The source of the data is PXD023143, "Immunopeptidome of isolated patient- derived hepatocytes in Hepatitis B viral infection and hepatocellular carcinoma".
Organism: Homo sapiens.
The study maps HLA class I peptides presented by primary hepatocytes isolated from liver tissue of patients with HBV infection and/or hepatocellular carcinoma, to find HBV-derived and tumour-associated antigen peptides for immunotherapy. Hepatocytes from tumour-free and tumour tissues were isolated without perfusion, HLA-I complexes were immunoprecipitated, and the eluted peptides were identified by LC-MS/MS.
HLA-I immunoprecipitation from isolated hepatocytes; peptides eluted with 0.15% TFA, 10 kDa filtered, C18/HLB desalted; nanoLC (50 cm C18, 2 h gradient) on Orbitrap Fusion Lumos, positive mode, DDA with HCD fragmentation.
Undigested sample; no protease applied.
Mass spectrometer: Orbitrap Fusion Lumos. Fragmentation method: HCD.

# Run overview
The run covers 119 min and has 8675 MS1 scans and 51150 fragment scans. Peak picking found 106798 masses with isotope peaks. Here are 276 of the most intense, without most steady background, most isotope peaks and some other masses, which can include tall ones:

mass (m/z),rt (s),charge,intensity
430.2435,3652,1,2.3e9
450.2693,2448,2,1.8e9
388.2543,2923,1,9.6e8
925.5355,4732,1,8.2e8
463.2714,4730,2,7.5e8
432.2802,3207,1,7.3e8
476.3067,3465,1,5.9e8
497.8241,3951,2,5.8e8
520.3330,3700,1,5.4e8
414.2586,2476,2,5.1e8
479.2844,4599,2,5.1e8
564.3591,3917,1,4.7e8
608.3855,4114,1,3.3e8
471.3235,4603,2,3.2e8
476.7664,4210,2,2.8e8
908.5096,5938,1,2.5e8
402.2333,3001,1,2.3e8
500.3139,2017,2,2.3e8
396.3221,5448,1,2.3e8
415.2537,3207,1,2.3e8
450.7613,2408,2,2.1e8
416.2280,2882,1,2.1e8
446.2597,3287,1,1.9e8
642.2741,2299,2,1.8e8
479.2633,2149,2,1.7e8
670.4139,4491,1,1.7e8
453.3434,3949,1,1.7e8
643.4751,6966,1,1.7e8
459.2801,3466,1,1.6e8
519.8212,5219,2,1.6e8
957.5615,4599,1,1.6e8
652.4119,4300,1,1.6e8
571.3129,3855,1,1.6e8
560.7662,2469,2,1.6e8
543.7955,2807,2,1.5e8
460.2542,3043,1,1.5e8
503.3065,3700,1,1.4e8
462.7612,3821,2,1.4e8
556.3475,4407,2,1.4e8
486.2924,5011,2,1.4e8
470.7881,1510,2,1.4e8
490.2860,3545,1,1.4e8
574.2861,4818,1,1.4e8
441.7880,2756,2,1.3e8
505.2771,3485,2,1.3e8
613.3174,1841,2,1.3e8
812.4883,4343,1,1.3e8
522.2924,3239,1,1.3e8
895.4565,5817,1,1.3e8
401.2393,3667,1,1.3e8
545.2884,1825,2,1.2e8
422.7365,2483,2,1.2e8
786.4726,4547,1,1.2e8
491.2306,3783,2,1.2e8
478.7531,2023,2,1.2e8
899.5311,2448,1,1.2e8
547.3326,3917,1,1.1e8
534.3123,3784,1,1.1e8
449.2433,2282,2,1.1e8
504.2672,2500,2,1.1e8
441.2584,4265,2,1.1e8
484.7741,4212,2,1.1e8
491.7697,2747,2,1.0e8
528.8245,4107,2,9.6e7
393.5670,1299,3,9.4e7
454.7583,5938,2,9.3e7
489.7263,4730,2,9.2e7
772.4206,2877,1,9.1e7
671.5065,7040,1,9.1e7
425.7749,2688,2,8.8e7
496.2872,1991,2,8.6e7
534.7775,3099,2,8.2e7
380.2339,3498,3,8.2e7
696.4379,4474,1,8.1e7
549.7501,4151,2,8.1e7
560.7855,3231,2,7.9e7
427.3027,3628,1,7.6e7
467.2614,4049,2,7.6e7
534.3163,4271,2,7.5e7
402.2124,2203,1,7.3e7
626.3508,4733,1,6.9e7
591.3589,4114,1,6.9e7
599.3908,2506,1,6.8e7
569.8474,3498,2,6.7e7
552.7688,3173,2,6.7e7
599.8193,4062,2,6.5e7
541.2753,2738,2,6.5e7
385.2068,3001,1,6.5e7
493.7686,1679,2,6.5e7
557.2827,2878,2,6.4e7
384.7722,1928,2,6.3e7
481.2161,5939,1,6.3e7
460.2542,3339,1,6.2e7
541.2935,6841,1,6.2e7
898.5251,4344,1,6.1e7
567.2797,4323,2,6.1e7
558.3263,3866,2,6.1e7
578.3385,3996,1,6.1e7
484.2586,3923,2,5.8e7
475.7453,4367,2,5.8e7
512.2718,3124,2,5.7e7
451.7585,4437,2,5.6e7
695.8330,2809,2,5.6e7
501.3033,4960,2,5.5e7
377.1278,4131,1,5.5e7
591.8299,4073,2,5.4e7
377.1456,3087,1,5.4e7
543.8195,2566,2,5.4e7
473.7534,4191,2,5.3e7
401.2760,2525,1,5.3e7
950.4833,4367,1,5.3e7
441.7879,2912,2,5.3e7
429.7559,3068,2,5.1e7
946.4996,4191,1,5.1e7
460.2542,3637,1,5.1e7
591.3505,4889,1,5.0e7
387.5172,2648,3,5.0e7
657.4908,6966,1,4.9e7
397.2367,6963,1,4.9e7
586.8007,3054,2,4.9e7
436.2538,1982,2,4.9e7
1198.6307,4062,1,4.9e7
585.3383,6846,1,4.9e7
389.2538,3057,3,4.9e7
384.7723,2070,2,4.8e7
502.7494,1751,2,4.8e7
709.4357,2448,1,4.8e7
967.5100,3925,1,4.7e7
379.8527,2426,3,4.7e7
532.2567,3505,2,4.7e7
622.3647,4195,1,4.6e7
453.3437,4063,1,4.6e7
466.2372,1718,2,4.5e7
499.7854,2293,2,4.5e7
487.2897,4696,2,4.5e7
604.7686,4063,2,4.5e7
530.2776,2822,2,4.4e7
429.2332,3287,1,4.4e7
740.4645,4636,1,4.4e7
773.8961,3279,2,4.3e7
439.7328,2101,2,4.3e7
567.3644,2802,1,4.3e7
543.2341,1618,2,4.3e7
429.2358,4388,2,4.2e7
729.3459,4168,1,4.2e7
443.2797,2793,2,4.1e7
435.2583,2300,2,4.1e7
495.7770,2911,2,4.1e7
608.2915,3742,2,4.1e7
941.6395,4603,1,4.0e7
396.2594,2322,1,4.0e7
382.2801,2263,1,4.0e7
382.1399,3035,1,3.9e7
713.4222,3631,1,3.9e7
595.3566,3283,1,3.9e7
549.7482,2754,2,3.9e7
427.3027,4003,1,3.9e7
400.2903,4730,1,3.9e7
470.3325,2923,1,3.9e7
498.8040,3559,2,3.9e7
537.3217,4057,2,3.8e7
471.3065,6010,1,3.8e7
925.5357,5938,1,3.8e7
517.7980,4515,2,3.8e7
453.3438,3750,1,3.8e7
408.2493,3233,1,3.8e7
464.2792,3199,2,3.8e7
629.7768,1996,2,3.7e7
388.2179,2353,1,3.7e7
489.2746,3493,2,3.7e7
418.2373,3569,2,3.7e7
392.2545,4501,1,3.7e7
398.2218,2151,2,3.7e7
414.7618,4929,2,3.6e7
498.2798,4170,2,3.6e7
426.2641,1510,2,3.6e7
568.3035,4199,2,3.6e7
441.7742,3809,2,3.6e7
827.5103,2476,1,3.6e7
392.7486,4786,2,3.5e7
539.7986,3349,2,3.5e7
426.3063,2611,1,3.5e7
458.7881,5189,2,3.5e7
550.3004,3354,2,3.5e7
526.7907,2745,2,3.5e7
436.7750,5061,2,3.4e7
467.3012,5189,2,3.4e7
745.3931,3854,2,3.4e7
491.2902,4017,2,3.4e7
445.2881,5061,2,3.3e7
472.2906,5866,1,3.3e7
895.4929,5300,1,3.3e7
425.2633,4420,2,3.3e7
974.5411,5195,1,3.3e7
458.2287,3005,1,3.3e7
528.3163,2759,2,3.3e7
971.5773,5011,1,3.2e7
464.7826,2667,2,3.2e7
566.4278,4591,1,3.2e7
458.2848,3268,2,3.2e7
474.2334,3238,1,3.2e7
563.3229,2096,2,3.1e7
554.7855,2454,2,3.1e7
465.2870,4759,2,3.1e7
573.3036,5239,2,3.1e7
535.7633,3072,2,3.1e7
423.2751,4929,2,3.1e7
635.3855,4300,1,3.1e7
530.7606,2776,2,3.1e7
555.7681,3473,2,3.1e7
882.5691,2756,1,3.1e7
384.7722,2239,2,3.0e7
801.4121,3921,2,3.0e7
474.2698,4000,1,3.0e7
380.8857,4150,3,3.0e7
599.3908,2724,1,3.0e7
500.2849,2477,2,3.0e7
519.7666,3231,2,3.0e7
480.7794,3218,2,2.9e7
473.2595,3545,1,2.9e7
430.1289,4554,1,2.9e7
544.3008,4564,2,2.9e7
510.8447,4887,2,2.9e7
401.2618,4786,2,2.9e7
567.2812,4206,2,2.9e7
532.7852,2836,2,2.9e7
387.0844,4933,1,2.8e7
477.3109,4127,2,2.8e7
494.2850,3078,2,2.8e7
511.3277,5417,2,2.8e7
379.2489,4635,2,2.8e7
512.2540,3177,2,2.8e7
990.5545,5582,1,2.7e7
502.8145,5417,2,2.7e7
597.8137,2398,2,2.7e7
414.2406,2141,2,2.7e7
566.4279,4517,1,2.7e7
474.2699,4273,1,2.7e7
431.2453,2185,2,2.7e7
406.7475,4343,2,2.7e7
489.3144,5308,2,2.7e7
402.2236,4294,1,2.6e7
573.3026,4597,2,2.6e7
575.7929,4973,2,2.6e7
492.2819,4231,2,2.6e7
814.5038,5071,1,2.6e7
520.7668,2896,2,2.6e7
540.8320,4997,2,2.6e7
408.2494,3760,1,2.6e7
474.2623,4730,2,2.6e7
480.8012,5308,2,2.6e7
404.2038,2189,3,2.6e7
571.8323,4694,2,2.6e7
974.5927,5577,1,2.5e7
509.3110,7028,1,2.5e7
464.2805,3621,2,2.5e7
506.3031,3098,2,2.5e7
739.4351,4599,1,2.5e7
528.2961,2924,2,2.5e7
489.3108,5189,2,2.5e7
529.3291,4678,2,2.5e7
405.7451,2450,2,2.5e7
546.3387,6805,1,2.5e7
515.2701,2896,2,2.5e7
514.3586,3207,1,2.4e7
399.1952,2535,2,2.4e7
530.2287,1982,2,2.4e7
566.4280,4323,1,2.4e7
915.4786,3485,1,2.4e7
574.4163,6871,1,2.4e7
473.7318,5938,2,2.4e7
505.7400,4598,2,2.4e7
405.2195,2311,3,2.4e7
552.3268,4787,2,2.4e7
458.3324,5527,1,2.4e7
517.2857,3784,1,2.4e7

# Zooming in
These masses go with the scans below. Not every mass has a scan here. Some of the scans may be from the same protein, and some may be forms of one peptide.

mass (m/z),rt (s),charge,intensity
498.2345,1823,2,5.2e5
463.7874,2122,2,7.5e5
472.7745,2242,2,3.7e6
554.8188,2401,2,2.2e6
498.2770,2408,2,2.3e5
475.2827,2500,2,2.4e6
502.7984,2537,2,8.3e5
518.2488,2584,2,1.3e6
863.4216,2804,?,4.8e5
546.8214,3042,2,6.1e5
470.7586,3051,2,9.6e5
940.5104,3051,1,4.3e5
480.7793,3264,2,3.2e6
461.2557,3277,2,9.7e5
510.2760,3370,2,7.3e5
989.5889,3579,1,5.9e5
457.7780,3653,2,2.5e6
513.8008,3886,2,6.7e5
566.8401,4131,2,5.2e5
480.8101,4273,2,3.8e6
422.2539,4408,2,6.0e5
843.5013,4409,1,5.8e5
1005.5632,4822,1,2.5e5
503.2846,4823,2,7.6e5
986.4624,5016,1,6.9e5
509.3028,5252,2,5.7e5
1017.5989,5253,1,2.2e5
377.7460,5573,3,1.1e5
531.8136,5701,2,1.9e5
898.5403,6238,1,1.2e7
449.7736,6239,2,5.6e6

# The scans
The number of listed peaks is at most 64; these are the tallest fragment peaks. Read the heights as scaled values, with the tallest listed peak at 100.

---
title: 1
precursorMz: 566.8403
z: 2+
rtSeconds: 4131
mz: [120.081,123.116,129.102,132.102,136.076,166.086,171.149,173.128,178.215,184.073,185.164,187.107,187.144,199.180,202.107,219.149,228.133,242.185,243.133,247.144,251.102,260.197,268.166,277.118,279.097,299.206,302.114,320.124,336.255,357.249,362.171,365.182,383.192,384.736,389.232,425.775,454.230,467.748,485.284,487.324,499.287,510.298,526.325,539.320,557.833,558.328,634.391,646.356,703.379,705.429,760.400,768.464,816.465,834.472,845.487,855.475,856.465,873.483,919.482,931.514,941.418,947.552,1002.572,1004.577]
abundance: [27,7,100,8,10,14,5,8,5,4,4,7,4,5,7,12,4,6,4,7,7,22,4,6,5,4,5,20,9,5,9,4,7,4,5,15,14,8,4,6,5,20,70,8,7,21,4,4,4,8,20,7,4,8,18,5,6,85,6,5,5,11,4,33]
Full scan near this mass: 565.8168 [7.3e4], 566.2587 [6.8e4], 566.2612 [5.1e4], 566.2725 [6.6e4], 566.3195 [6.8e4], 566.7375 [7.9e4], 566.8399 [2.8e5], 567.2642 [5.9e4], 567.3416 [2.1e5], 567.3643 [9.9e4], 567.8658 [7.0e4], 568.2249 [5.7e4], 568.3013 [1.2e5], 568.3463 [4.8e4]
What it could be:
1. KGLEAFGGLKL - 0.99
From: Hydroxymethylglutaryl-CoA synthase, mitochondrial (HMGCS2, P54868)
Peak annotations: 120.08 = Imm-F; 132.10 = y1; 228.13 = int. GGL; 242.19 = y2-H2O; 260.20 = y2; 299.21 = b3; 487.32 = y5; 499.29 = b5; 557.83 = precursor-H2O 2+; 558.33 = precursor-NH3 2+; 634.39 = y6; 646.36 = b6; 703.38 = b7; 705.43 = y7; 760.40 = b8; 816.47 = y8-H2O; 834.47 = y8; 845.49 = a9; 855.48 = b9-H2O; 873.48 = b9; 947.55 = y9; 1004.58 = y10

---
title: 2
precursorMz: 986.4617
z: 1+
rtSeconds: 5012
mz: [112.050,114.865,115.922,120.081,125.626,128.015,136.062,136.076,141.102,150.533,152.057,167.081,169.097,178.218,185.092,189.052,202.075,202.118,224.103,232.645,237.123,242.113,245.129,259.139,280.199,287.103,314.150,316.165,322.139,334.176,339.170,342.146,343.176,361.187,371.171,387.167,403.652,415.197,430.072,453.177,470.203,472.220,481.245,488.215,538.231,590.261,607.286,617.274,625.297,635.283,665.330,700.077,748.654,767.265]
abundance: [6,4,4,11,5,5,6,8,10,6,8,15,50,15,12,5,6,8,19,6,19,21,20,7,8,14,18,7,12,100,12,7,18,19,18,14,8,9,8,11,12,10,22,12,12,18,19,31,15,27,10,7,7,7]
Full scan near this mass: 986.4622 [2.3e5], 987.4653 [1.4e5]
What it could be:
1. TYGPSFPAF - 0.99
From: Ral GTPase-activating protein subunit beta (RALGAPB, Q86X10)
Peak annotations: 120.08 = Imm-F; 136.08 = Imm-Y; 224.10 = int. GPS-H2O; 237.12 = y2; 242.11 = int. GPS; 316.17 = y3-H2O; 322.14 = b3; 334.18 = y3; 481.25 = y4; 488.22 = b5-H2O; 635.28 = b6-H2O; 665.33 = y6

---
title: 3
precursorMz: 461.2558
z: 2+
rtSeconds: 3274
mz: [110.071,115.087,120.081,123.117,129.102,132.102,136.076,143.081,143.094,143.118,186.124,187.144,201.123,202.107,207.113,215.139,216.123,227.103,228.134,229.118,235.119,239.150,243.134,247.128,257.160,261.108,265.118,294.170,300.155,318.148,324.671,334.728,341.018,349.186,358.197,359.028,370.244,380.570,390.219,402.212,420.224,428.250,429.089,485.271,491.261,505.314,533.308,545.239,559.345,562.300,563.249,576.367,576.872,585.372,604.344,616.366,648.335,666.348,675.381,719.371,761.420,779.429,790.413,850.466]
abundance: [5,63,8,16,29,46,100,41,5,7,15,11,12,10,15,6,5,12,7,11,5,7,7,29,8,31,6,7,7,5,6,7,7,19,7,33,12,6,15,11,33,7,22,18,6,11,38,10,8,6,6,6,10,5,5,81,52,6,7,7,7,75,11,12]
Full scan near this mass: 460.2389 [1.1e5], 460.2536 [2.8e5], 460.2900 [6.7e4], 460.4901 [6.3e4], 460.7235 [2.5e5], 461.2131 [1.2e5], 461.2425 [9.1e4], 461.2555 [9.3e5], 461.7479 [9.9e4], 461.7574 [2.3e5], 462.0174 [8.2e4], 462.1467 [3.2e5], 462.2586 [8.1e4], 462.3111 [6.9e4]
What it could be:
1. AAYGKALDL - 0.99
From: Toll-like receptor 8 (TLR8, Q9NR97)
Peak annotations: 115.09 = a2; 132.10 = y1; 136.08 = Imm-Y; 143.08 = b2; 186.12 = int. GK; 229.12 = y2-H2O; 247.13 = y2; 257.16 = int. GKA; 300.16 = int. ALD; 349.19 = int. YGK; 370.24 = int. GKAL; 390.22 = y7 2+; 420.22 = int. AYGK; 428.25 = int. KALD; 491.26 = b5; 559.35 = y5; 562.30 = b6; 616.37 = y6; 675.38 = b7; 761.42 = y7-H2O; 779.43 = y7; 790.41 = b8; 850.47 = y8

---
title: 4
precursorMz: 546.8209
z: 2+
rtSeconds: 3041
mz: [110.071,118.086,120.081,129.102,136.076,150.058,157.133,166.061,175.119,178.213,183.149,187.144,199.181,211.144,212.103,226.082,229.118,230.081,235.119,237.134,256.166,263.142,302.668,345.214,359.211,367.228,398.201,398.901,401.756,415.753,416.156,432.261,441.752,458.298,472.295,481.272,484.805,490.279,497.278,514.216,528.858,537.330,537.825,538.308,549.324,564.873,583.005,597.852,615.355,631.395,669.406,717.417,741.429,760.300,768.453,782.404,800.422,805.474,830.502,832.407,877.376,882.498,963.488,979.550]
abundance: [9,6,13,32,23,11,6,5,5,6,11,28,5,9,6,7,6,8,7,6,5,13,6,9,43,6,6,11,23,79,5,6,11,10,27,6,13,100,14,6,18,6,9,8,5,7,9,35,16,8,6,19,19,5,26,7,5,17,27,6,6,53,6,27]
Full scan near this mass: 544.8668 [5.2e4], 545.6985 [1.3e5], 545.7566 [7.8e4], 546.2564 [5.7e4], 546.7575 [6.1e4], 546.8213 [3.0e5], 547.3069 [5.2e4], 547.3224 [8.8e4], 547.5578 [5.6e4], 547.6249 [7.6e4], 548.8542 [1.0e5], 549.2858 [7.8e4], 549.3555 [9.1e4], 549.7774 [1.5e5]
What it could be:
1. LPNHRVLIM - 0.99
From: Putative protein-lysine deacylase ABHD14B (ABHD14B, Q96IU4)
Peak annotations: 110.07 = Imm-H; 150.06 = y1; 183.15 = a2; 211.14 = b2; 212.10 = int. PN; 263.14 = y2; 359.21 = b6 2+; 415.75 = b7 2+; 441.75 = y7 2+; 472.30 = b8 2+; 490.28 = y8 2+; 538.31 = precursor-NH3 2+; 631.40 = y5; 717.42 = b6; 768.45 = y6; 830.50 = b7; 882.50 = y7; 979.55 = y8

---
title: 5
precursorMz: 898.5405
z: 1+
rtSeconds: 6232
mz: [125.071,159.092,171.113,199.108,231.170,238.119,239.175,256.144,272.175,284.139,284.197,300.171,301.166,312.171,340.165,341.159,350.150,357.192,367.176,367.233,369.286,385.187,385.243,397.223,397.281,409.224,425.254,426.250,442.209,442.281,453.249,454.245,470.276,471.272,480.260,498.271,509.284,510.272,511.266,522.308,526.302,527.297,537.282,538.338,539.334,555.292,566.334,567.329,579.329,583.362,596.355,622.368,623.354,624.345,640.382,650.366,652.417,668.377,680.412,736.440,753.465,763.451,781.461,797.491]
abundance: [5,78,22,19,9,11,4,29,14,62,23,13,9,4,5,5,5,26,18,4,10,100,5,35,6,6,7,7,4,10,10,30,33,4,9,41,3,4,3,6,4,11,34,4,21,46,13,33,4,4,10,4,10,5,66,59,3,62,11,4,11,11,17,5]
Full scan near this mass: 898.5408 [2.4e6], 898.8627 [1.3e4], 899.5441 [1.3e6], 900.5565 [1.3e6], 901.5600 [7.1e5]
What it could be:
1. TPWLGLIV - 0.99
From: Metalloproteinase inhibitor 3 (TIMP3, P35625)
Peak annotations: 159.09 = Imm-W; 171.11 = a2; 199.11 = b2; 231.17 = y2; 256.14 = int. PW-CO; 272.18 = int. WL-CO; 284.14 = int. PW; 284.20 = int. LGL; 300.17 = int. WL; 357.19 = a3; 385.19 = b3; 397.22 = int. PWL; 397.28 = int. LGLI; 454.25 = int. PWLG; 470.28 = a4; 480.26 = b4-H2O; 498.27 = b4; 527.30 = a5; 537.28 = b5-H2O; 555.29 = b5; 567.33 = int. PWLGL; 640.38 = a6; 650.37 = b6-H2O; 668.38 = b6; 680.41 = int. PWLGLI; 753.47 = a7; 763.45 = b7-H2O; 781.46 = b7; 797.49 = y7

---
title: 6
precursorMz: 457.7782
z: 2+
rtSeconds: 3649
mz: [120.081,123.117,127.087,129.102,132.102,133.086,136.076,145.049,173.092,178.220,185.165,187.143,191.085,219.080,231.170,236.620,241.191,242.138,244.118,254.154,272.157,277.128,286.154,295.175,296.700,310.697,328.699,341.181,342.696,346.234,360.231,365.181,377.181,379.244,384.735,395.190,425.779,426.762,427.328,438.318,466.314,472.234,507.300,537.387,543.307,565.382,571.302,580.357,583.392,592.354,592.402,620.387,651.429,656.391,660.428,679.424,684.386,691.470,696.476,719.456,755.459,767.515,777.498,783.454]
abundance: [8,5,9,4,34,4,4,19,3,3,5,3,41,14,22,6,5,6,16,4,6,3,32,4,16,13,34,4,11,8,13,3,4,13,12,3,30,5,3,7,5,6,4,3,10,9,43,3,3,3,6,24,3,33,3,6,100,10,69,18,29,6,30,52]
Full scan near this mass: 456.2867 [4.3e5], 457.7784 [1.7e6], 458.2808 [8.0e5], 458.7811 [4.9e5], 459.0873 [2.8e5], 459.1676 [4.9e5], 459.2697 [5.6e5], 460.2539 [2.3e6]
What it could be:
1. M[+15.9949]APRVIVI - 0.99
From: Transmembrane protein 204 (TMEM204, Q9BSN7)
Peak annotations: 132.10 = y1; 191.09 = a2; 219.08 = b2; 231.17 = y2; 236.62 = b4 2+; 286.15 = b5 2+; 342.70 = b6 2+; 425.78 = precursor-CH4SO 2+; 466.31 = int. PRVI; 472.23 = b4; 507.30 = b5-CH4SO; 543.31 = a5; 565.38 = int. PRVIV; 571.30 = b5; 620.39 = b6-CH4SO; 656.39 = a6; 684.39 = b6; 696.48 = y6; 719.46 = b7-CH4SO; 755.46 = a7; 767.52 = y7; 783.45 = b7

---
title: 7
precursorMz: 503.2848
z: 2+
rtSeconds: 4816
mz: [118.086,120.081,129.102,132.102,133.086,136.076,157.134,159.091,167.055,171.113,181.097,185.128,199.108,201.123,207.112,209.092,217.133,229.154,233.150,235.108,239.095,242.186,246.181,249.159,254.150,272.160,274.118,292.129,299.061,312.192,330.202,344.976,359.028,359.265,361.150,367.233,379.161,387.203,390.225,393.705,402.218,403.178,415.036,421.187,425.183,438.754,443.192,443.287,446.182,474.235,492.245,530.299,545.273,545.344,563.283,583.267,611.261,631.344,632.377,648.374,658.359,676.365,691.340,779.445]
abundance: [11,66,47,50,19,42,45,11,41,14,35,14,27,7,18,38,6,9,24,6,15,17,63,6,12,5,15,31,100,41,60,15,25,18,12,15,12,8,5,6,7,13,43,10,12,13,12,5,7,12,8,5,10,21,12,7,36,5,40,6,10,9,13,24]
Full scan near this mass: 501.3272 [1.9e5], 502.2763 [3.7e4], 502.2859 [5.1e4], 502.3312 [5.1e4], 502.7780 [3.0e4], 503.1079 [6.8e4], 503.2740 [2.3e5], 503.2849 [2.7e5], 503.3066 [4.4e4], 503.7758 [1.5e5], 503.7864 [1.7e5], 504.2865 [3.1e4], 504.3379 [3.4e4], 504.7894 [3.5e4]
What it could be:
1. ALYQSLPTL - 0.99
From: Huntingtin (HTT, P42858)
Peak annotations: 132.10 = y1; 136.08 = Imm-Y; 157.13 = a2; 185.13 = b2; 233.15 = y2; 312.19 = y3-H2O; 330.20 = y3; 361.15 = int. YQS-H2O; 379.16 = int. YQS; 443.29 = y4; 492.25 = int. LYQS; 545.27 = b5-H2O; 563.28 = b5; 648.37 = a6; 658.36 = b6-H2O; 676.37 = b6

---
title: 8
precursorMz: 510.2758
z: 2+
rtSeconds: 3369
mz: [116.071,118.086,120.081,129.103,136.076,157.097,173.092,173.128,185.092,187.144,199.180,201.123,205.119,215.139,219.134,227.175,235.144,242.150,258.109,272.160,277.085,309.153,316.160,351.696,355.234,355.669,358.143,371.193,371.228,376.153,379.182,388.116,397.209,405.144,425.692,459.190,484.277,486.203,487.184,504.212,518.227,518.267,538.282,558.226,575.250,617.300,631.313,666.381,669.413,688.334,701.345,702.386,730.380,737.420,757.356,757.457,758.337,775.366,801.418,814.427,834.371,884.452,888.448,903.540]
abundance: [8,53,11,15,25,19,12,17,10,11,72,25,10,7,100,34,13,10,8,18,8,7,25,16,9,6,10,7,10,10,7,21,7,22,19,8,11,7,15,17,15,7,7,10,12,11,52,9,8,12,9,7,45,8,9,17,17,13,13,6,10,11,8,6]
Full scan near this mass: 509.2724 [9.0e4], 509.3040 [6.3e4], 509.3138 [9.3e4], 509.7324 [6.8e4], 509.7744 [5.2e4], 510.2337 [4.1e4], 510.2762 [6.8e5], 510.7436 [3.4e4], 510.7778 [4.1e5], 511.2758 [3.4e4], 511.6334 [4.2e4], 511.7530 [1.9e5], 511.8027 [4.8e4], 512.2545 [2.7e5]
What it could be:
1. ILQEM[+15.9949]VATV - 0.99
From: Glycerol-3-phosphate acyltransferase 1, mitochondrial (GPAM, Q9HCL2)
Peak annotations: 118.09 = y1; 173.09 = int. AT; 199.18 = a2; 201.12 = y2-H2O; 219.13 = y2; 227.18 = b2; 242.15 = int. LQ; 258.11 = int. QE; 272.16 = y3-H2O; 277.09 = int. EM[+15.9949]; 355.23 = b3; 358.14 = int. EM[+15.9949]V-H2O; 371.19 = int. LQE; 371.23 = y4-H2O; 376.15 = int. EM[+15.9949]V; 405.14 = int. QEM[+15.9949]; 484.28 = b4; 504.21 = int. QEM[+15.9949]V; 518.23 = int. LQEM[+15.9949]; 518.27 = y5-H2O; 631.31 = b5; 666.38 = b6-CH4SO; 702.39 = a6; 730.38 = b6; 737.42 = b7-CH4SO; 775.37 = y7-H2O; 801.42 = b7; 884.45 = b8-H2O; 888.45 = y8-H2O

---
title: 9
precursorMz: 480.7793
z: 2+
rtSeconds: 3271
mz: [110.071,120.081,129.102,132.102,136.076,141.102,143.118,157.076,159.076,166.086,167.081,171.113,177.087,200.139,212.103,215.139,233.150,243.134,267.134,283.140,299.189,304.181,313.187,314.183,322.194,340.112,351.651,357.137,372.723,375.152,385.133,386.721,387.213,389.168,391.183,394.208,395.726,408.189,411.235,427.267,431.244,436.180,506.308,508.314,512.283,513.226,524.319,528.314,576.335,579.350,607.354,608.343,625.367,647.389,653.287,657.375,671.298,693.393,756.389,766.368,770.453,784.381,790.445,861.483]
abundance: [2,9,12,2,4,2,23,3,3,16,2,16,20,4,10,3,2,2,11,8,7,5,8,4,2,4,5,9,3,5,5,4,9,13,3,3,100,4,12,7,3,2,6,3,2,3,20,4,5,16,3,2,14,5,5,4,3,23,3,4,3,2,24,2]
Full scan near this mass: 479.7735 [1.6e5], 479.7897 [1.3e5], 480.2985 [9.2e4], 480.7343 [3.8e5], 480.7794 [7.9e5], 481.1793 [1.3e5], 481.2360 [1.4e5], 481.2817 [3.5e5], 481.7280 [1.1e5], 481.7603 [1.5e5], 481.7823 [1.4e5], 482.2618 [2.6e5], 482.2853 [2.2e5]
What it could be:
1. VAPNAKITF - 0.99
From: Inter-alpha-trypsin inhibitor heavy chain H4 (ITIH4, Q14624)
Peak annotations: 120.08 = Imm-F; 143.12 = a2; 166.09 = y1; 171.11 = b2; 200.14 = int. AK; 212.10 = int. PN; 215.14 = int. IT; 267.13 = y2; 283.14 = int. APN; 314.18 = int. NAK; 386.72 = y7-H2O 2+; 387.21 = y7-NH3 2+; 395.73 = y7 2+; 411.24 = int. PNAK; 427.27 = int. NAKI; 431.24 = y8 2+; 508.31 = y4; 524.32 = int. PNAKI; 579.35 = y5; 625.37 = int. PNAKIT; 693.39 = y6; 790.45 = y7; 861.48 = y8

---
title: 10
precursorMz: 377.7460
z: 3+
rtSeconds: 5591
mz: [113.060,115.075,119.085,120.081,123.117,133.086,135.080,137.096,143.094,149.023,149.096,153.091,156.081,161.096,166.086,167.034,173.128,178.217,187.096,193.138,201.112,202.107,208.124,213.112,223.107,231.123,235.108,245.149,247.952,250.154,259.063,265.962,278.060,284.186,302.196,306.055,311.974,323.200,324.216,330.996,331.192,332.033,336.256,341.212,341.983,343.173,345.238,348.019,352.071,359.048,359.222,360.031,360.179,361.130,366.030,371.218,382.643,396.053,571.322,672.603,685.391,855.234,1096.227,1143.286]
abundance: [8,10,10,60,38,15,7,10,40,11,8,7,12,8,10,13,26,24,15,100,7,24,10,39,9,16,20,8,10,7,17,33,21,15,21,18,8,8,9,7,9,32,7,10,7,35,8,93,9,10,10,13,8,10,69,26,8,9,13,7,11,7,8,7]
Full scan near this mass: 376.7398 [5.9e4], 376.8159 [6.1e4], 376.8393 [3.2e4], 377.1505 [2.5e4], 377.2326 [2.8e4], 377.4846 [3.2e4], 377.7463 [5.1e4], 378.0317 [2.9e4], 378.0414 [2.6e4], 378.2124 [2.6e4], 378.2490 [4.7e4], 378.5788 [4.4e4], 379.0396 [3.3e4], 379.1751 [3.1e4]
What it could be: none found

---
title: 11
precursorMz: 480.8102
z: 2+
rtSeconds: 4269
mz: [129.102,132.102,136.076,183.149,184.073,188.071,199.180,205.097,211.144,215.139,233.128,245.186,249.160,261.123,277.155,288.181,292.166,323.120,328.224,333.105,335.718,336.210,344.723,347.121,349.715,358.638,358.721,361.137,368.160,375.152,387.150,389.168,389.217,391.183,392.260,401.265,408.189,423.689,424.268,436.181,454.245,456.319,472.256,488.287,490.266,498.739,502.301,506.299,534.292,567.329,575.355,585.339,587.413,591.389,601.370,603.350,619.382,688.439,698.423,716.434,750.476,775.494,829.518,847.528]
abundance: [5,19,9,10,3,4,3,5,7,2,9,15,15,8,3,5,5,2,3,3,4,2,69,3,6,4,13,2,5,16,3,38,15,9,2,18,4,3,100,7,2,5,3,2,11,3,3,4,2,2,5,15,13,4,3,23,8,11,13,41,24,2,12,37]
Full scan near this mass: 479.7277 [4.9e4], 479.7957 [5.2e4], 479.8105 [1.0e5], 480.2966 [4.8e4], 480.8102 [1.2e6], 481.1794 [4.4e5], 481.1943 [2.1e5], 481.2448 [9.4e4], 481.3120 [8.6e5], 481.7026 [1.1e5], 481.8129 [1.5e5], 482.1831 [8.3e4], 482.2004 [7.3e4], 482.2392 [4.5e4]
What it could be:
1. IPYKTILL - 0.99
From: Afadin (AFDN, P55196)
Peak annotations: 132.10 = y1; 136.08 = Imm-Y; 183.15 = a2; 211.14 = b2; 215.14 = int. TI; 233.13 = int. PY-CO; 245.19 = y2; 261.12 = int. PY; 292.17 = int. YK; 328.22 = int. TIL; 349.72 = b6-H2O 2+; 358.72 = b6 2+; 389.22 = int. PYK; 424.27 = y7 2+; 456.32 = int. KTIL; 490.27 = int. PYKT; 502.30 = b4; 506.30 = int. YKTI; 575.36 = a5; 585.34 = b5-H2O; 587.41 = y5; 603.35 = b5; 688.44 = a6; 698.42 = b6-H2O; 716.43 = b6; 750.48 = y6; 829.52 = b7; 847.53 = y7

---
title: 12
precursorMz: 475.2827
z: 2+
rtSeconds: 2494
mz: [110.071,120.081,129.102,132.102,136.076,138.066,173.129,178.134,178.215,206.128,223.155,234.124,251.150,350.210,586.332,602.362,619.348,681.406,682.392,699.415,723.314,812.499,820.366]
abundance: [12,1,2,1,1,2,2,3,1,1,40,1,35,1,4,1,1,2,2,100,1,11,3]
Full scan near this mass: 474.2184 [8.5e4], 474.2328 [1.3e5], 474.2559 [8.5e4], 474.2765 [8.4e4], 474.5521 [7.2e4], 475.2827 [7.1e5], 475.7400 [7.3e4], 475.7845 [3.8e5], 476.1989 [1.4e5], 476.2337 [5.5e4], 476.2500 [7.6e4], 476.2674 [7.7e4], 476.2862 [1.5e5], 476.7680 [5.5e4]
What it could be:
1. HLPSRVGAL - 0.95
2. HLPQSVRI - 0.05
More than one peptide fits the precursor and some of the fragments.
From: Huntingtin (HTT, P42858)
Peak annotations (best match): 110.07 = Imm-H; 132.10 = y1; 223.16 = a2; 251.15 = b2; 350.21 = y7 2+; 602.36 = y6; 681.41 = y7-H2O; 682.39 = y7-NH3; 699.42 = y7; 812.50 = y8

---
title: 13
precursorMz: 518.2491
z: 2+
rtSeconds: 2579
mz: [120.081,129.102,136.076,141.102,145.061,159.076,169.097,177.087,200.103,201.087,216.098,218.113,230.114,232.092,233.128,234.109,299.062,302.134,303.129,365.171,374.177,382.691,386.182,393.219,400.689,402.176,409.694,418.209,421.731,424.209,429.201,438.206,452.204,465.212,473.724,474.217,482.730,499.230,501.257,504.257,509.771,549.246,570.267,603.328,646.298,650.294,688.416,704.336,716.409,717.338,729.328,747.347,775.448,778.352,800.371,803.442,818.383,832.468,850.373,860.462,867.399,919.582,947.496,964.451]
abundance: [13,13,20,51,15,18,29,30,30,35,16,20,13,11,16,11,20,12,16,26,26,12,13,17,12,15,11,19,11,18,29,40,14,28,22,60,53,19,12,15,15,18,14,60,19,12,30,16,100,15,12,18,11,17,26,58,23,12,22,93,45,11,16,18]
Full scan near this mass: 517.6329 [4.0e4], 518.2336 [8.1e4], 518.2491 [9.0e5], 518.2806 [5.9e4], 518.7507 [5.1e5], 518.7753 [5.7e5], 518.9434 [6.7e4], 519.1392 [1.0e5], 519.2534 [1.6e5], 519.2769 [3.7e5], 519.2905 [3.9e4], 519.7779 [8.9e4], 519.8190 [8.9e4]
What it could be:
1. APYTHFTQA - 0.99
From: Huntingtin (HTT, P42858)
Peak annotations: 120.08 = Imm-F; 136.08 = Imm-Y; 141.10 = a2; 169.10 = b2; 200.10 = y2-H2O; 201.09 = y2-NH3; 218.11 = y2; 302.13 = y3-NH3; 386.18 = int. THF; 400.69 = b7-H2O 2+; 402.18 = int. YTH; 409.69 = b7 2+; 465.21 = b8-NH3 2+; 473.72 = b8 2+; 474.22 = y8-NH3 2+; 482.73 = y8 2+; 499.23 = int. PYTH; 549.25 = int. YTHF; 570.27 = b5; 646.30 = int. PYTHF; 704.34 = y6; 717.34 = b6; 747.35 = int. PYTHFT; 800.37 = b7-H2O; 818.38 = b7; 850.37 = y7-NH3; 867.40 = y7; 964.45 = y8

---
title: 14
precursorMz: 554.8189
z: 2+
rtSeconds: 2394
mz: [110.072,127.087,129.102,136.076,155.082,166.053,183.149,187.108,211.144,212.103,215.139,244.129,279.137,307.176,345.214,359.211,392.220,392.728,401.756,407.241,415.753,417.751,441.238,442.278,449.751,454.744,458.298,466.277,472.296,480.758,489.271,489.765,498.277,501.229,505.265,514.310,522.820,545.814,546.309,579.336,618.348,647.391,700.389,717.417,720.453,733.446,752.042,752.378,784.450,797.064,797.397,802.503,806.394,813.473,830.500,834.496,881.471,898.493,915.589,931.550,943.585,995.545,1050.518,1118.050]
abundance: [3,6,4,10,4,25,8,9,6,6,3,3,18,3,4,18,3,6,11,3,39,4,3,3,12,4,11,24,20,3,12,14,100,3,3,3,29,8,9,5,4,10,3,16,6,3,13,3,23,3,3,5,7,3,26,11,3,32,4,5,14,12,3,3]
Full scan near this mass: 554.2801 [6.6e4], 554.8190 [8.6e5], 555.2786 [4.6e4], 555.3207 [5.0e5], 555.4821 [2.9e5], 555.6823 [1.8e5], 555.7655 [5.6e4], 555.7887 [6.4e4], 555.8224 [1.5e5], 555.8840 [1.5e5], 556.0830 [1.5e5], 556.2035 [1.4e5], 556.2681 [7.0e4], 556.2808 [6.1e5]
Relative to scan 4, this peptide measures about 16.00 Da heavier. Shared peaks include scan 4's b2, b6, b6 2+, b7, b7 2+ and b8 2+. Shifted by that mass: that scan's y1 to 166.05, y2 to 279.14, y5 to 647.39, y6 to 784.45, y7 to 898.49.
What it could be:
1. LPNHRVLIM[+15.9949] - 0.99
From: Putative protein-lysine deacylase ABHD14B (ABHD14B, Q96IU4)
Peak annotations: 110.07 = Imm-H; 166.05 = y1; 183.15 = a2; 211.14 = b2; 212.10 = int. PN; 215.14 = y2-CH4SO; 279.14 = y2; 307.18 = b3-H2O; 359.21 = b6 2+; 392.22 = y3; 392.73 = y6 2+; 407.24 = b7-NH3 2+; 415.75 = b7 2+; 417.75 = y7-CH4SO 2+; 441.24 = y7-NH3 2+; 449.75 = y7 2+; 466.28 = y8-CH4SO 2+; 472.30 = b8 2+; 489.77 = y8-NH3 2+; 498.28 = y8 2+; 505.27 = int. PNHR; 522.82 = precursor-CH4SO 2+; 545.81 = precursor-H2O 2+; 546.31 = precursor-NH3 2+; 618.35 = b5; 647.39 = y5; 700.39 = b6-NH3; 717.42 = b6; 720.45 = y6-CH4SO; 784.45 = y6; 802.50 = a7; 813.47 = b7-NH3; 830.50 = b7; 834.50 = y7-CH4SO; 881.47 = y7-NH3; 898.49 = y7; 915.59 = a8; 931.55 = y8-CH4SO; 943.59 = b8; 995.55 = y8

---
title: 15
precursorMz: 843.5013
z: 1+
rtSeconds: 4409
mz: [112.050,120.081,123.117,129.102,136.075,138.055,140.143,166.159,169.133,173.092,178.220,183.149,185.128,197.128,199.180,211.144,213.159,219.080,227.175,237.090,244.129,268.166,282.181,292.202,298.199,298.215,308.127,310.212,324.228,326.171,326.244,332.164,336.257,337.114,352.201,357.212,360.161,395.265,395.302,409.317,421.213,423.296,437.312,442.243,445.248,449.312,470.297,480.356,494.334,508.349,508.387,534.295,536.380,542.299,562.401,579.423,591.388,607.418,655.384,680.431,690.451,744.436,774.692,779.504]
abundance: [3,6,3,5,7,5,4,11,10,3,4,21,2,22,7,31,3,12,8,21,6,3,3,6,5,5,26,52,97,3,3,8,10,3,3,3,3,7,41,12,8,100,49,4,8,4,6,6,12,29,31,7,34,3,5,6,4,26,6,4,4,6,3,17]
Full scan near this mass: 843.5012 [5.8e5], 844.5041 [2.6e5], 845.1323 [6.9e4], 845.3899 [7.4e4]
What it could be:
1. VPILIAM[+15.9949]A - 0.85
2. VPLIAIM[+15.9949]A - 0.10
More than one peptide fits the precursor and some of the fragments.
From: NADH-ubiquinone oxidoreductase chain 1 (MT-ND1, P03886)
Peak annotations (best match): 169.13 = a2; 173.09 = y2-CH4SO; 197.13 = b2; 219.08 = y2-H2O; 237.09 = y2; 244.13 = y3-CH4SO; 298.22 = int. LIA; 308.13 = y3; 310.21 = b3; 324.23 = int. PIL; 332.16 = int. IAM[+15.9949]; 357.21 = y4-CH4SO; 395.30 = a4; 421.21 = y4; 423.30 = b4; 437.31 = int. PILI; 445.25 = int. LIAM[+15.9949]; 470.30 = y5-CH4SO; 508.35 = int. PILIA; 508.39 = a5; 534.30 = y5; 536.38 = b5; 579.42 = a6; 607.42 = b6; 655.38 = int. PILIAM[+15.9949]; 680.43 = y7-CH4SO; 690.45 = b7-CH4SO; 744.44 = y7; 779.50 = precursor-CH4SO

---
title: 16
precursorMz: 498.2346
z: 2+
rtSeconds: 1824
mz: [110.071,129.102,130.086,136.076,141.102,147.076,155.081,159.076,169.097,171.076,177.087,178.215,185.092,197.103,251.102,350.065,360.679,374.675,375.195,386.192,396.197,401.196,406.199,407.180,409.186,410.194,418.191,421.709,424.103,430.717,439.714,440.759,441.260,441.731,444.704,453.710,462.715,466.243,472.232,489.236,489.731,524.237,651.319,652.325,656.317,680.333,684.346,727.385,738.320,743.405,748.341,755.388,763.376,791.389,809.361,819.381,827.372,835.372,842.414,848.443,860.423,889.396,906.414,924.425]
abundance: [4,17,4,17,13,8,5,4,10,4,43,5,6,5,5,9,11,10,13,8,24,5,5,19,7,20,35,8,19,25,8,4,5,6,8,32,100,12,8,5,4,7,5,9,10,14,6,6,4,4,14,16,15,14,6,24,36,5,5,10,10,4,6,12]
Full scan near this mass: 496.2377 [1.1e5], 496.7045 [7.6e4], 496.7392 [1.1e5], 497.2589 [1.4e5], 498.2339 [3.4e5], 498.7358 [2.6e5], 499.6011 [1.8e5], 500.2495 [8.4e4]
What it could be:
1. APM[+15.9949]RPSYSA - 0.99
From: Tensin-1 (TNS1, Q9HBL0)
Peak annotations: 136.08 = Imm-Y; 141.10 = a2; 159.08 = y2-H2O; 169.10 = b2; 177.09 = y2; 185.09 = int. PS; 251.10 = int. SY; 401.20 = int. PM[+15.9949]R; 410.19 = b7 2+; 430.72 = y8-CH4SO 2+; 444.70 = b8-H2O 2+; 453.71 = b8 2+; 462.72 = y8 2+; 472.23 = b4; 524.24 = y5; 656.32 = b6; 680.33 = y6; 748.34 = int. PM[+15.9949]RPSY; 755.39 = b7-CH4SO; 763.38 = y7-CH4SO; 791.39 = a7; 809.36 = y7-H2O; 819.38 = b7; 827.37 = y7; 842.41 = b8-CH4SO; 860.42 = y8-CH4SO; 906.41 = b8; 924.43 = y8

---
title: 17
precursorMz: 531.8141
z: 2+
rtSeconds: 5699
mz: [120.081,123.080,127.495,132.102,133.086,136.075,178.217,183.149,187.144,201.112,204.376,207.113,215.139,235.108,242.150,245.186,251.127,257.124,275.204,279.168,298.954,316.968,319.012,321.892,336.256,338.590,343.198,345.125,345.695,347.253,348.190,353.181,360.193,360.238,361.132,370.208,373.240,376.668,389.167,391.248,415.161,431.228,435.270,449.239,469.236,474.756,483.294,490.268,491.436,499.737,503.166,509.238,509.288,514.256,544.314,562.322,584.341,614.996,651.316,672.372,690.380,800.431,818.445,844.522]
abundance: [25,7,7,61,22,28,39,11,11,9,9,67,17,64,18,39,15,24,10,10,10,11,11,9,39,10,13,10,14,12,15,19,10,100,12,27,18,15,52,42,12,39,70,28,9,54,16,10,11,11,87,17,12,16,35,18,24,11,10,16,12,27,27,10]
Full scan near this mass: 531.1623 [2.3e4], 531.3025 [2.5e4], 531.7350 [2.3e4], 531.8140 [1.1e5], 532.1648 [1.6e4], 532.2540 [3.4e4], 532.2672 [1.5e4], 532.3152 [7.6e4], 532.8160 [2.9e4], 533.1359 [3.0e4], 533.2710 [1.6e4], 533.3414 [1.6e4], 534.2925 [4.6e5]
What it could be:
1. AYLTIQQLL - 0.99
From: Inter-alpha-trypsin inhibitor heavy chain H4 (ITIH4, Q14624)
Peak annotations: 132.10 = y1; 136.08 = Imm-Y; 207.11 = a2; 235.11 = b2; 245.19 = y2; 343.20 = int. TIQ; 348.19 = b3; 370.21 = int. IQQ; 373.24 = y3; 431.23 = b4-H2O; 449.24 = b4; 483.29 = y4-H2O; 544.31 = b5-H2O; 562.32 = b5; 672.37 = b6-H2O; 690.38 = b6; 800.43 = b7-H2O; 818.45 = b7

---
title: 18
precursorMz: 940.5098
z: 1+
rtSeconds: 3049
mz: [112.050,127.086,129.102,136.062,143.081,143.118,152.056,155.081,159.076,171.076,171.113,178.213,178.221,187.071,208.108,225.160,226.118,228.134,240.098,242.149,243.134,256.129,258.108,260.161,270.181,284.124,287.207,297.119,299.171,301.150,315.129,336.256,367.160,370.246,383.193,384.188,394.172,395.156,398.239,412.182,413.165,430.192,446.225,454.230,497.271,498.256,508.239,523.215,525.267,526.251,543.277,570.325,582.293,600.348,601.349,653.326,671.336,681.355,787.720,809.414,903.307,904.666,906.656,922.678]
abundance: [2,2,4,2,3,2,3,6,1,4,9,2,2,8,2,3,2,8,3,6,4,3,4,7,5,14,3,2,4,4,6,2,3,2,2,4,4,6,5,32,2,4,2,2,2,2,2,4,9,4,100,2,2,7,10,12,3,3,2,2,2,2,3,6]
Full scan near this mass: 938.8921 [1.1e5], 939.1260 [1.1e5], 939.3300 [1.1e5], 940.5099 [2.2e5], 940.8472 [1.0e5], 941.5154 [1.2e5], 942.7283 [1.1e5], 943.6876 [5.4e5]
What it could be:
1. VAVQPGEQL - 0.99
From: Huntingtin (HTT, P42858)
Peak annotations: 127.09 = int. PG-CO; 143.12 = a2; 155.08 = int. PG; 159.08 = int. GE-CO; 171.11 = b2; 187.07 = int. GE; 226.12 = int. QP; 228.13 = int. VQ; 240.10 = int. EQ-H2O; 242.15 = y2-H2O; 258.11 = int. EQ; 260.16 = y2; 270.18 = b3; 284.12 = int. PGE; 297.12 = int. GEQ-H2O; 299.17 = int. AVQ; 315.13 = int. GEQ; 370.25 = a4; 398.24 = b4; 412.18 = int. QPGE; 446.23 = y4; 525.27 = y5-H2O; 526.25 = y5-NH3; 543.28 = y5; 653.33 = y6-H2O; 671.34 = y6; 681.36 = b7; 809.41 = b8

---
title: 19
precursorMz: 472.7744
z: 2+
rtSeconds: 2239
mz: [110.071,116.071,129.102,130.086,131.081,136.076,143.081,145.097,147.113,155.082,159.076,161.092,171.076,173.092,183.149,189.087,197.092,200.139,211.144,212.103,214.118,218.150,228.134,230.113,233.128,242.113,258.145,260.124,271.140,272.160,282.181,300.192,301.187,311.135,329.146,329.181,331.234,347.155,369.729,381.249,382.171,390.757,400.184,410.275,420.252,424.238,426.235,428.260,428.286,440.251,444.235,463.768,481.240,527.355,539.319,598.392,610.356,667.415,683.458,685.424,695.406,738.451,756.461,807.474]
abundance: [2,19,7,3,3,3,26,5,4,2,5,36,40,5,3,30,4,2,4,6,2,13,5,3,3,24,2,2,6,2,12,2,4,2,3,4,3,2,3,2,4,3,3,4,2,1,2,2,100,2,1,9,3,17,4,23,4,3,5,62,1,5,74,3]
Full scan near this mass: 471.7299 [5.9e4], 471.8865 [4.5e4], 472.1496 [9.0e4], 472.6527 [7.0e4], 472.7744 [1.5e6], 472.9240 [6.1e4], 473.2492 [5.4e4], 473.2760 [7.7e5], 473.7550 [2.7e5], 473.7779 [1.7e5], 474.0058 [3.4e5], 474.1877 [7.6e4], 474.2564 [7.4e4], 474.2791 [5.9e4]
What it could be:
1. STASAVPLAK - 0.99
From: Hydroxymethylglutaryl-CoA synthase, mitochondrial (HMGCS2, P54868)
Peak annotations: 129.10 = y1-H2O; 130.09 = y1-NH3; 131.08 = int. AS-CO; 145.10 = int. TA-CO; 147.11 = y1; 155.08 = int. TA-H2O; 159.08 = int. AS; 161.09 = a2; 171.08 = b2-H2O; 173.09 = int. TA; 183.15 = int. PL-CO; 189.09 = b2; 200.14 = y2-H2O; 211.14 = int. PL; 212.10 = int. ASA-H2O; 218.15 = y2; 230.11 = int. ASA; 242.11 = b3-H2O; 258.15 = int. SAV; 260.12 = b3; 282.18 = int. PLA; 329.15 = b4-H2O; 329.18 = int. ASAV; 331.23 = y3; 347.16 = b4; 369.73 = y8-H2O 2+; 381.25 = int. AVPL; 400.18 = b5-H2O; 410.28 = y4-H2O; 420.25 = y9-H2O 2+; 428.29 = y4; 463.77 = precursor-H2O 2+; 527.36 = y5; 598.39 = y6; 667.42 = y7-H2O; 685.42 = y7; 738.45 = y8-H2O; 756.46 = y8

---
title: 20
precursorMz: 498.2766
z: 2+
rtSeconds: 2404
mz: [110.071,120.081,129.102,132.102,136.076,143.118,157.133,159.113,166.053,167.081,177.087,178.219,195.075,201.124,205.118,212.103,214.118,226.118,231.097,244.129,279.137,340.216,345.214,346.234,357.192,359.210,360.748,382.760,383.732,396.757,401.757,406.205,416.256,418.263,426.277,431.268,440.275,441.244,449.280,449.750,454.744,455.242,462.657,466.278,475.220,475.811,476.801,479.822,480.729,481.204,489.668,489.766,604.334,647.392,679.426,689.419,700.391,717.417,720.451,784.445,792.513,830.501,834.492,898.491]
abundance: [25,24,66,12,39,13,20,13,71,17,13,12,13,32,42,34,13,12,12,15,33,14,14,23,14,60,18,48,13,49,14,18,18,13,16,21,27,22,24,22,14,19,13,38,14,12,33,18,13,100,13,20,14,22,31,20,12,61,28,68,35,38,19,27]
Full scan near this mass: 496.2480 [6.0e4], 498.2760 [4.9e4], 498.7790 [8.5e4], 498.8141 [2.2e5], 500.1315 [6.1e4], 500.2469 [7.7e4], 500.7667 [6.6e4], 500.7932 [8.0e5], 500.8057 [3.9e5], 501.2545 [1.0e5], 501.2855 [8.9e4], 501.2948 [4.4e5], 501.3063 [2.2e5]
Relative to scan 14, the neutral mass is about 113.08 Da lighter. Shared peaks include scan 14's y1, y2, y5, y6, y7 and y7 2+. Shifted by that mass, divided by the ion's charge: that scan's b6 to 604.33 (b5 here), b7 to 717.42 (b6 here), b7 2+ to 359.21 (b6 2+ here), b8 to 830.50 (b7 here).
What it could be:
1. PNHRVLIM[+15.9949] - 0.95
From: Putative protein-lysine deacylase ABHD14B (ABHD14B, Q96IU4)
Peak annotations: 110.07 = Imm-H; 166.05 = y1; 195.08 = b2-NH3; 212.10 = b2; 244.13 = b4-H2O 2+; 279.14 = y2; 359.21 = b6 2+; 449.75 = y7 2+; 466.28 = precursor-CH4SO 2+; 489.77 = precursor-NH3 2+; 604.33 = b5; 647.39 = y5; 689.42 = a6; 700.39 = b6-NH3; 717.42 = b6; 720.45 = y6-CH4SO; 784.45 = y6; 830.50 = b7; 834.49 = y7-CH4SO; 898.49 = y7

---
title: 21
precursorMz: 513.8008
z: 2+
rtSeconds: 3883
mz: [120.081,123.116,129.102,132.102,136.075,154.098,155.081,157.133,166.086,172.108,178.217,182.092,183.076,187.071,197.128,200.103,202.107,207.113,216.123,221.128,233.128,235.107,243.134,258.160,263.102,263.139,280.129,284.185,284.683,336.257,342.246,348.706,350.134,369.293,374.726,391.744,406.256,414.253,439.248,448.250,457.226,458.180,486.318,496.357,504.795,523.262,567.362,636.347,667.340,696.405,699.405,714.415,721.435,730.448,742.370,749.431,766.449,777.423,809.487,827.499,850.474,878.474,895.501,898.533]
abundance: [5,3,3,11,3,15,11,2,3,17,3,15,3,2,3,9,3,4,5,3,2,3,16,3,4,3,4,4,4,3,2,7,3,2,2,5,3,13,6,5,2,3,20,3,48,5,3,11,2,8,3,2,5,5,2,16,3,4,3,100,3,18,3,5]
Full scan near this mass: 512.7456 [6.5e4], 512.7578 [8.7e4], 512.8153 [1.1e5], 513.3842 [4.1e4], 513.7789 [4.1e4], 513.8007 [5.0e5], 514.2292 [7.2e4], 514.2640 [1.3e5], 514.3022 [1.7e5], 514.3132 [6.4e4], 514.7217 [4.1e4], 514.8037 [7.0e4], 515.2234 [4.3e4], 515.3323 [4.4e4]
What it could be:
1. QAPSRLLEL - 0.99
From: PRAME family member 10 (PRAMEF10, O60809) (or a close relative)
Peak annotations: 132.10 = y1; 172.11 = a2; 182.09 = b2-H2O; 183.08 = b2-NH3; 200.10 = b2; 243.13 = y2-H2O; 280.13 = b3-NH3; 374.73 = b7-H2O 2+; 414.25 = y7 2+; 439.25 = b8-H2O 2+; 448.25 = b8 2+; 504.80 = precursor-H2O 2+; 523.26 = b5-NH3; 567.36 = int. PSRLL; 636.35 = b6-NH3; 696.41 = int. PSRLLE; 730.45 = y6; 749.43 = b7-NH3; 766.45 = b7; 809.49 = y7-H2O; 827.50 = y7; 878.47 = b8-NH3; 895.50 = b8; 898.53 = y8

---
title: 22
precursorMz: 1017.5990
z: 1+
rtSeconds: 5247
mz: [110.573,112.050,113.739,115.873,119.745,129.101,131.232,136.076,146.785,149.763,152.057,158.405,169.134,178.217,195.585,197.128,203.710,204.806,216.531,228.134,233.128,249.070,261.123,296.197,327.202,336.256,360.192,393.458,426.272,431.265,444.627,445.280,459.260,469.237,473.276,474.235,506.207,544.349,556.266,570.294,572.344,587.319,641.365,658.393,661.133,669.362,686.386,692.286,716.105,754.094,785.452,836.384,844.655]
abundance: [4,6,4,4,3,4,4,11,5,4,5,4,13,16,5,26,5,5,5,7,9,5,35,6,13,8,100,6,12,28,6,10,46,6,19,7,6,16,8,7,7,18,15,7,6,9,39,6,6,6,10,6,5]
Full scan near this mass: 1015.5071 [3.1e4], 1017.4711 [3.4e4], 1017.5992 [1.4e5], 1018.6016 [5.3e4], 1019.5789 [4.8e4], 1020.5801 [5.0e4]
What it could be:
1. VPYVINVTL - 0.99
From: ATP-dependent RNA helicase DDX1 (DDX1, Q92499)
Peak annotations: 136.08 = Imm-Y; 169.13 = a2; 197.13 = b2; 228.13 = int. IN; 233.13 = int. PY-CO; 261.12 = int. PY; 327.20 = int. VIN; 360.19 = b3; 426.27 = int. VINV; 431.27 = a4; 459.26 = b4; 473.28 = int. PYVI; 544.35 = a5; 572.34 = b5; 587.32 = int. PYVIN; 658.39 = a6; 669.36 = b6-NH3; 686.39 = b6; 785.45 = b7

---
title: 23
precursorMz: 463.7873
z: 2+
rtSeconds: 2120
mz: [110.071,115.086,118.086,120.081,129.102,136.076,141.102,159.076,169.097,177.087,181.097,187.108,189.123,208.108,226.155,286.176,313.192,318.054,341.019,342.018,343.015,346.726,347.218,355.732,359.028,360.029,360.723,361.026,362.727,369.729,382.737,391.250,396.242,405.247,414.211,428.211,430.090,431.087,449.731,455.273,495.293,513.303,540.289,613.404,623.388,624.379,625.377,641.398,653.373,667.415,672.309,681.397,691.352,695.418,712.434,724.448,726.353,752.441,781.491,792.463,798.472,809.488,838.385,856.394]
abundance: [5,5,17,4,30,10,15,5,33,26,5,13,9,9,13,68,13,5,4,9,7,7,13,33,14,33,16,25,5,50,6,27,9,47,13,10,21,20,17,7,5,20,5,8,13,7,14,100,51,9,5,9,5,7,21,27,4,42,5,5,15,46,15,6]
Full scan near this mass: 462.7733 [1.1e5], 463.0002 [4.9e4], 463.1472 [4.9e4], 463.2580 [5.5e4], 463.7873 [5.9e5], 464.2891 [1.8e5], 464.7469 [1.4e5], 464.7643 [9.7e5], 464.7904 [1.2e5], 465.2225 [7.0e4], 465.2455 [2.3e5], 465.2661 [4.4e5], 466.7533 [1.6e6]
What it could be:
1. KPKSSLPAV - 0.99
From: Actin-binding protein WASF2 (WASF2, Q9Y6W5)
Peak annotations: 118.09 = y1; 189.12 = y2; 226.16 = b2; 286.18 = y3; 360.72 = b7-H2O 2+; 369.73 = b7 2+; 396.24 = b8-H2O 2+; 405.25 = b8 2+; 455.27 = precursor-NH3 2+; 513.30 = int. PKSSL; 613.40 = a6; 623.39 = b6-H2O; 641.40 = b6; 781.49 = a8; 792.46 = b8-NH3; 798.47 = y8; 809.49 = b8

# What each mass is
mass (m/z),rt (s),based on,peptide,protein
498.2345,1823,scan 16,APM[+15.9949]RPSYSA,TNS1
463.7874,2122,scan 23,KPKSSLPAV,WASF2
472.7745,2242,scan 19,STASAVPLAK,HMGCS2
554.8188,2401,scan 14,LPNHRVLIM[+15.9949],ABHD14B
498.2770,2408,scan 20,PNHRVLIM[+15.9949],ABHD14B
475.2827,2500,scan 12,HLPSRVGAL,HTT
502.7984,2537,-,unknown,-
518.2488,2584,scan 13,APYTHFTQA,HTT
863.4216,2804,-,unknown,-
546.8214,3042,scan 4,LPNHRVLIM,ABHD14B
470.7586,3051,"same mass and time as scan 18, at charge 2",VAVQPGEQL,HTT
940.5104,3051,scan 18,VAVQPGEQL,HTT
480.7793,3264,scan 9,VAPNAKITF,ITIH4
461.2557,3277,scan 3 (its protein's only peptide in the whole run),AAYGKALDL,TLR8 (rests on one peptide)
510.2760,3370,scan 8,ILQEM[+15.9949]VATV,GPAM
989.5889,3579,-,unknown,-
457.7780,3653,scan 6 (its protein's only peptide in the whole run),M[+15.9949]APRVIVI,TMEM204 (rests on one peptide)
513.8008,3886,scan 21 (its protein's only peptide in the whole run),QAPSRLLEL,PRAMEF10 (or a close relative) (rests on one peptide)
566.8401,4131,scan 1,KGLEAFGGLKL,HMGCS2
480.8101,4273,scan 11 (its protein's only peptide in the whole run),IPYKTILL,AFDN (rests on one peptide)
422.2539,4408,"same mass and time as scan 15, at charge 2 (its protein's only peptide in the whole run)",VPILIAM[+15.9949]A,MT-ND1 (rests on one peptide)
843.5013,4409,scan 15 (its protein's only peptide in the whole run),VPILIAM[+15.9949]A,MT-ND1 (rests on one peptide)
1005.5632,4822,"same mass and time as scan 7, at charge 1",ALYQSLPTL,HTT
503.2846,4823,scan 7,ALYQSLPTL,HTT
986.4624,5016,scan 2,TYGPSFPAF,RALGAPB
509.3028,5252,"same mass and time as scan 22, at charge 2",VPYVINVTL,DDX1
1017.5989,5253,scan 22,VPYVINVTL,DDX1
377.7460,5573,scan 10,unknown,-
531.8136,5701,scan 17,AYLTIQQLL,ITIH4
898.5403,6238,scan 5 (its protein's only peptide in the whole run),TPWLGLIV,TIMP3 (rests on one peptide)
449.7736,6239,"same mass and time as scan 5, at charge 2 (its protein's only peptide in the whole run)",TPWLGLIV,TIMP3 (rests on one peptide)

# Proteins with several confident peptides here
- Scans 1 and 19: 2 peptides of Hydroxymethylglutaryl-CoA synthase, mitochondrial (HMGCS2, P54868). These scans cover residues 37-46 and 333-343 of its 508 residues.
- Scans 4, 14 and 20: 2 peptides of Putative protein-lysine deacylase ABHD14B (ABHD14B, Q96IU4). These scans cover residues 175-183 of its 210 residues.
- Scans 7, 12, 13 and 18: 4 peptides of Huntingtin (HTT, P42858). These scans cover residues 1361-1369, 2213-2221, 2318-2326 and 2775-2783 of its 3142 residues.
- Scans 9 and 17: 2 peptides of Inter-alpha-trypsin inhibitor heavy chain H4 (ITIH4, Q14624). These scans cover residues 134-142 and 549-557 of its 930 residues.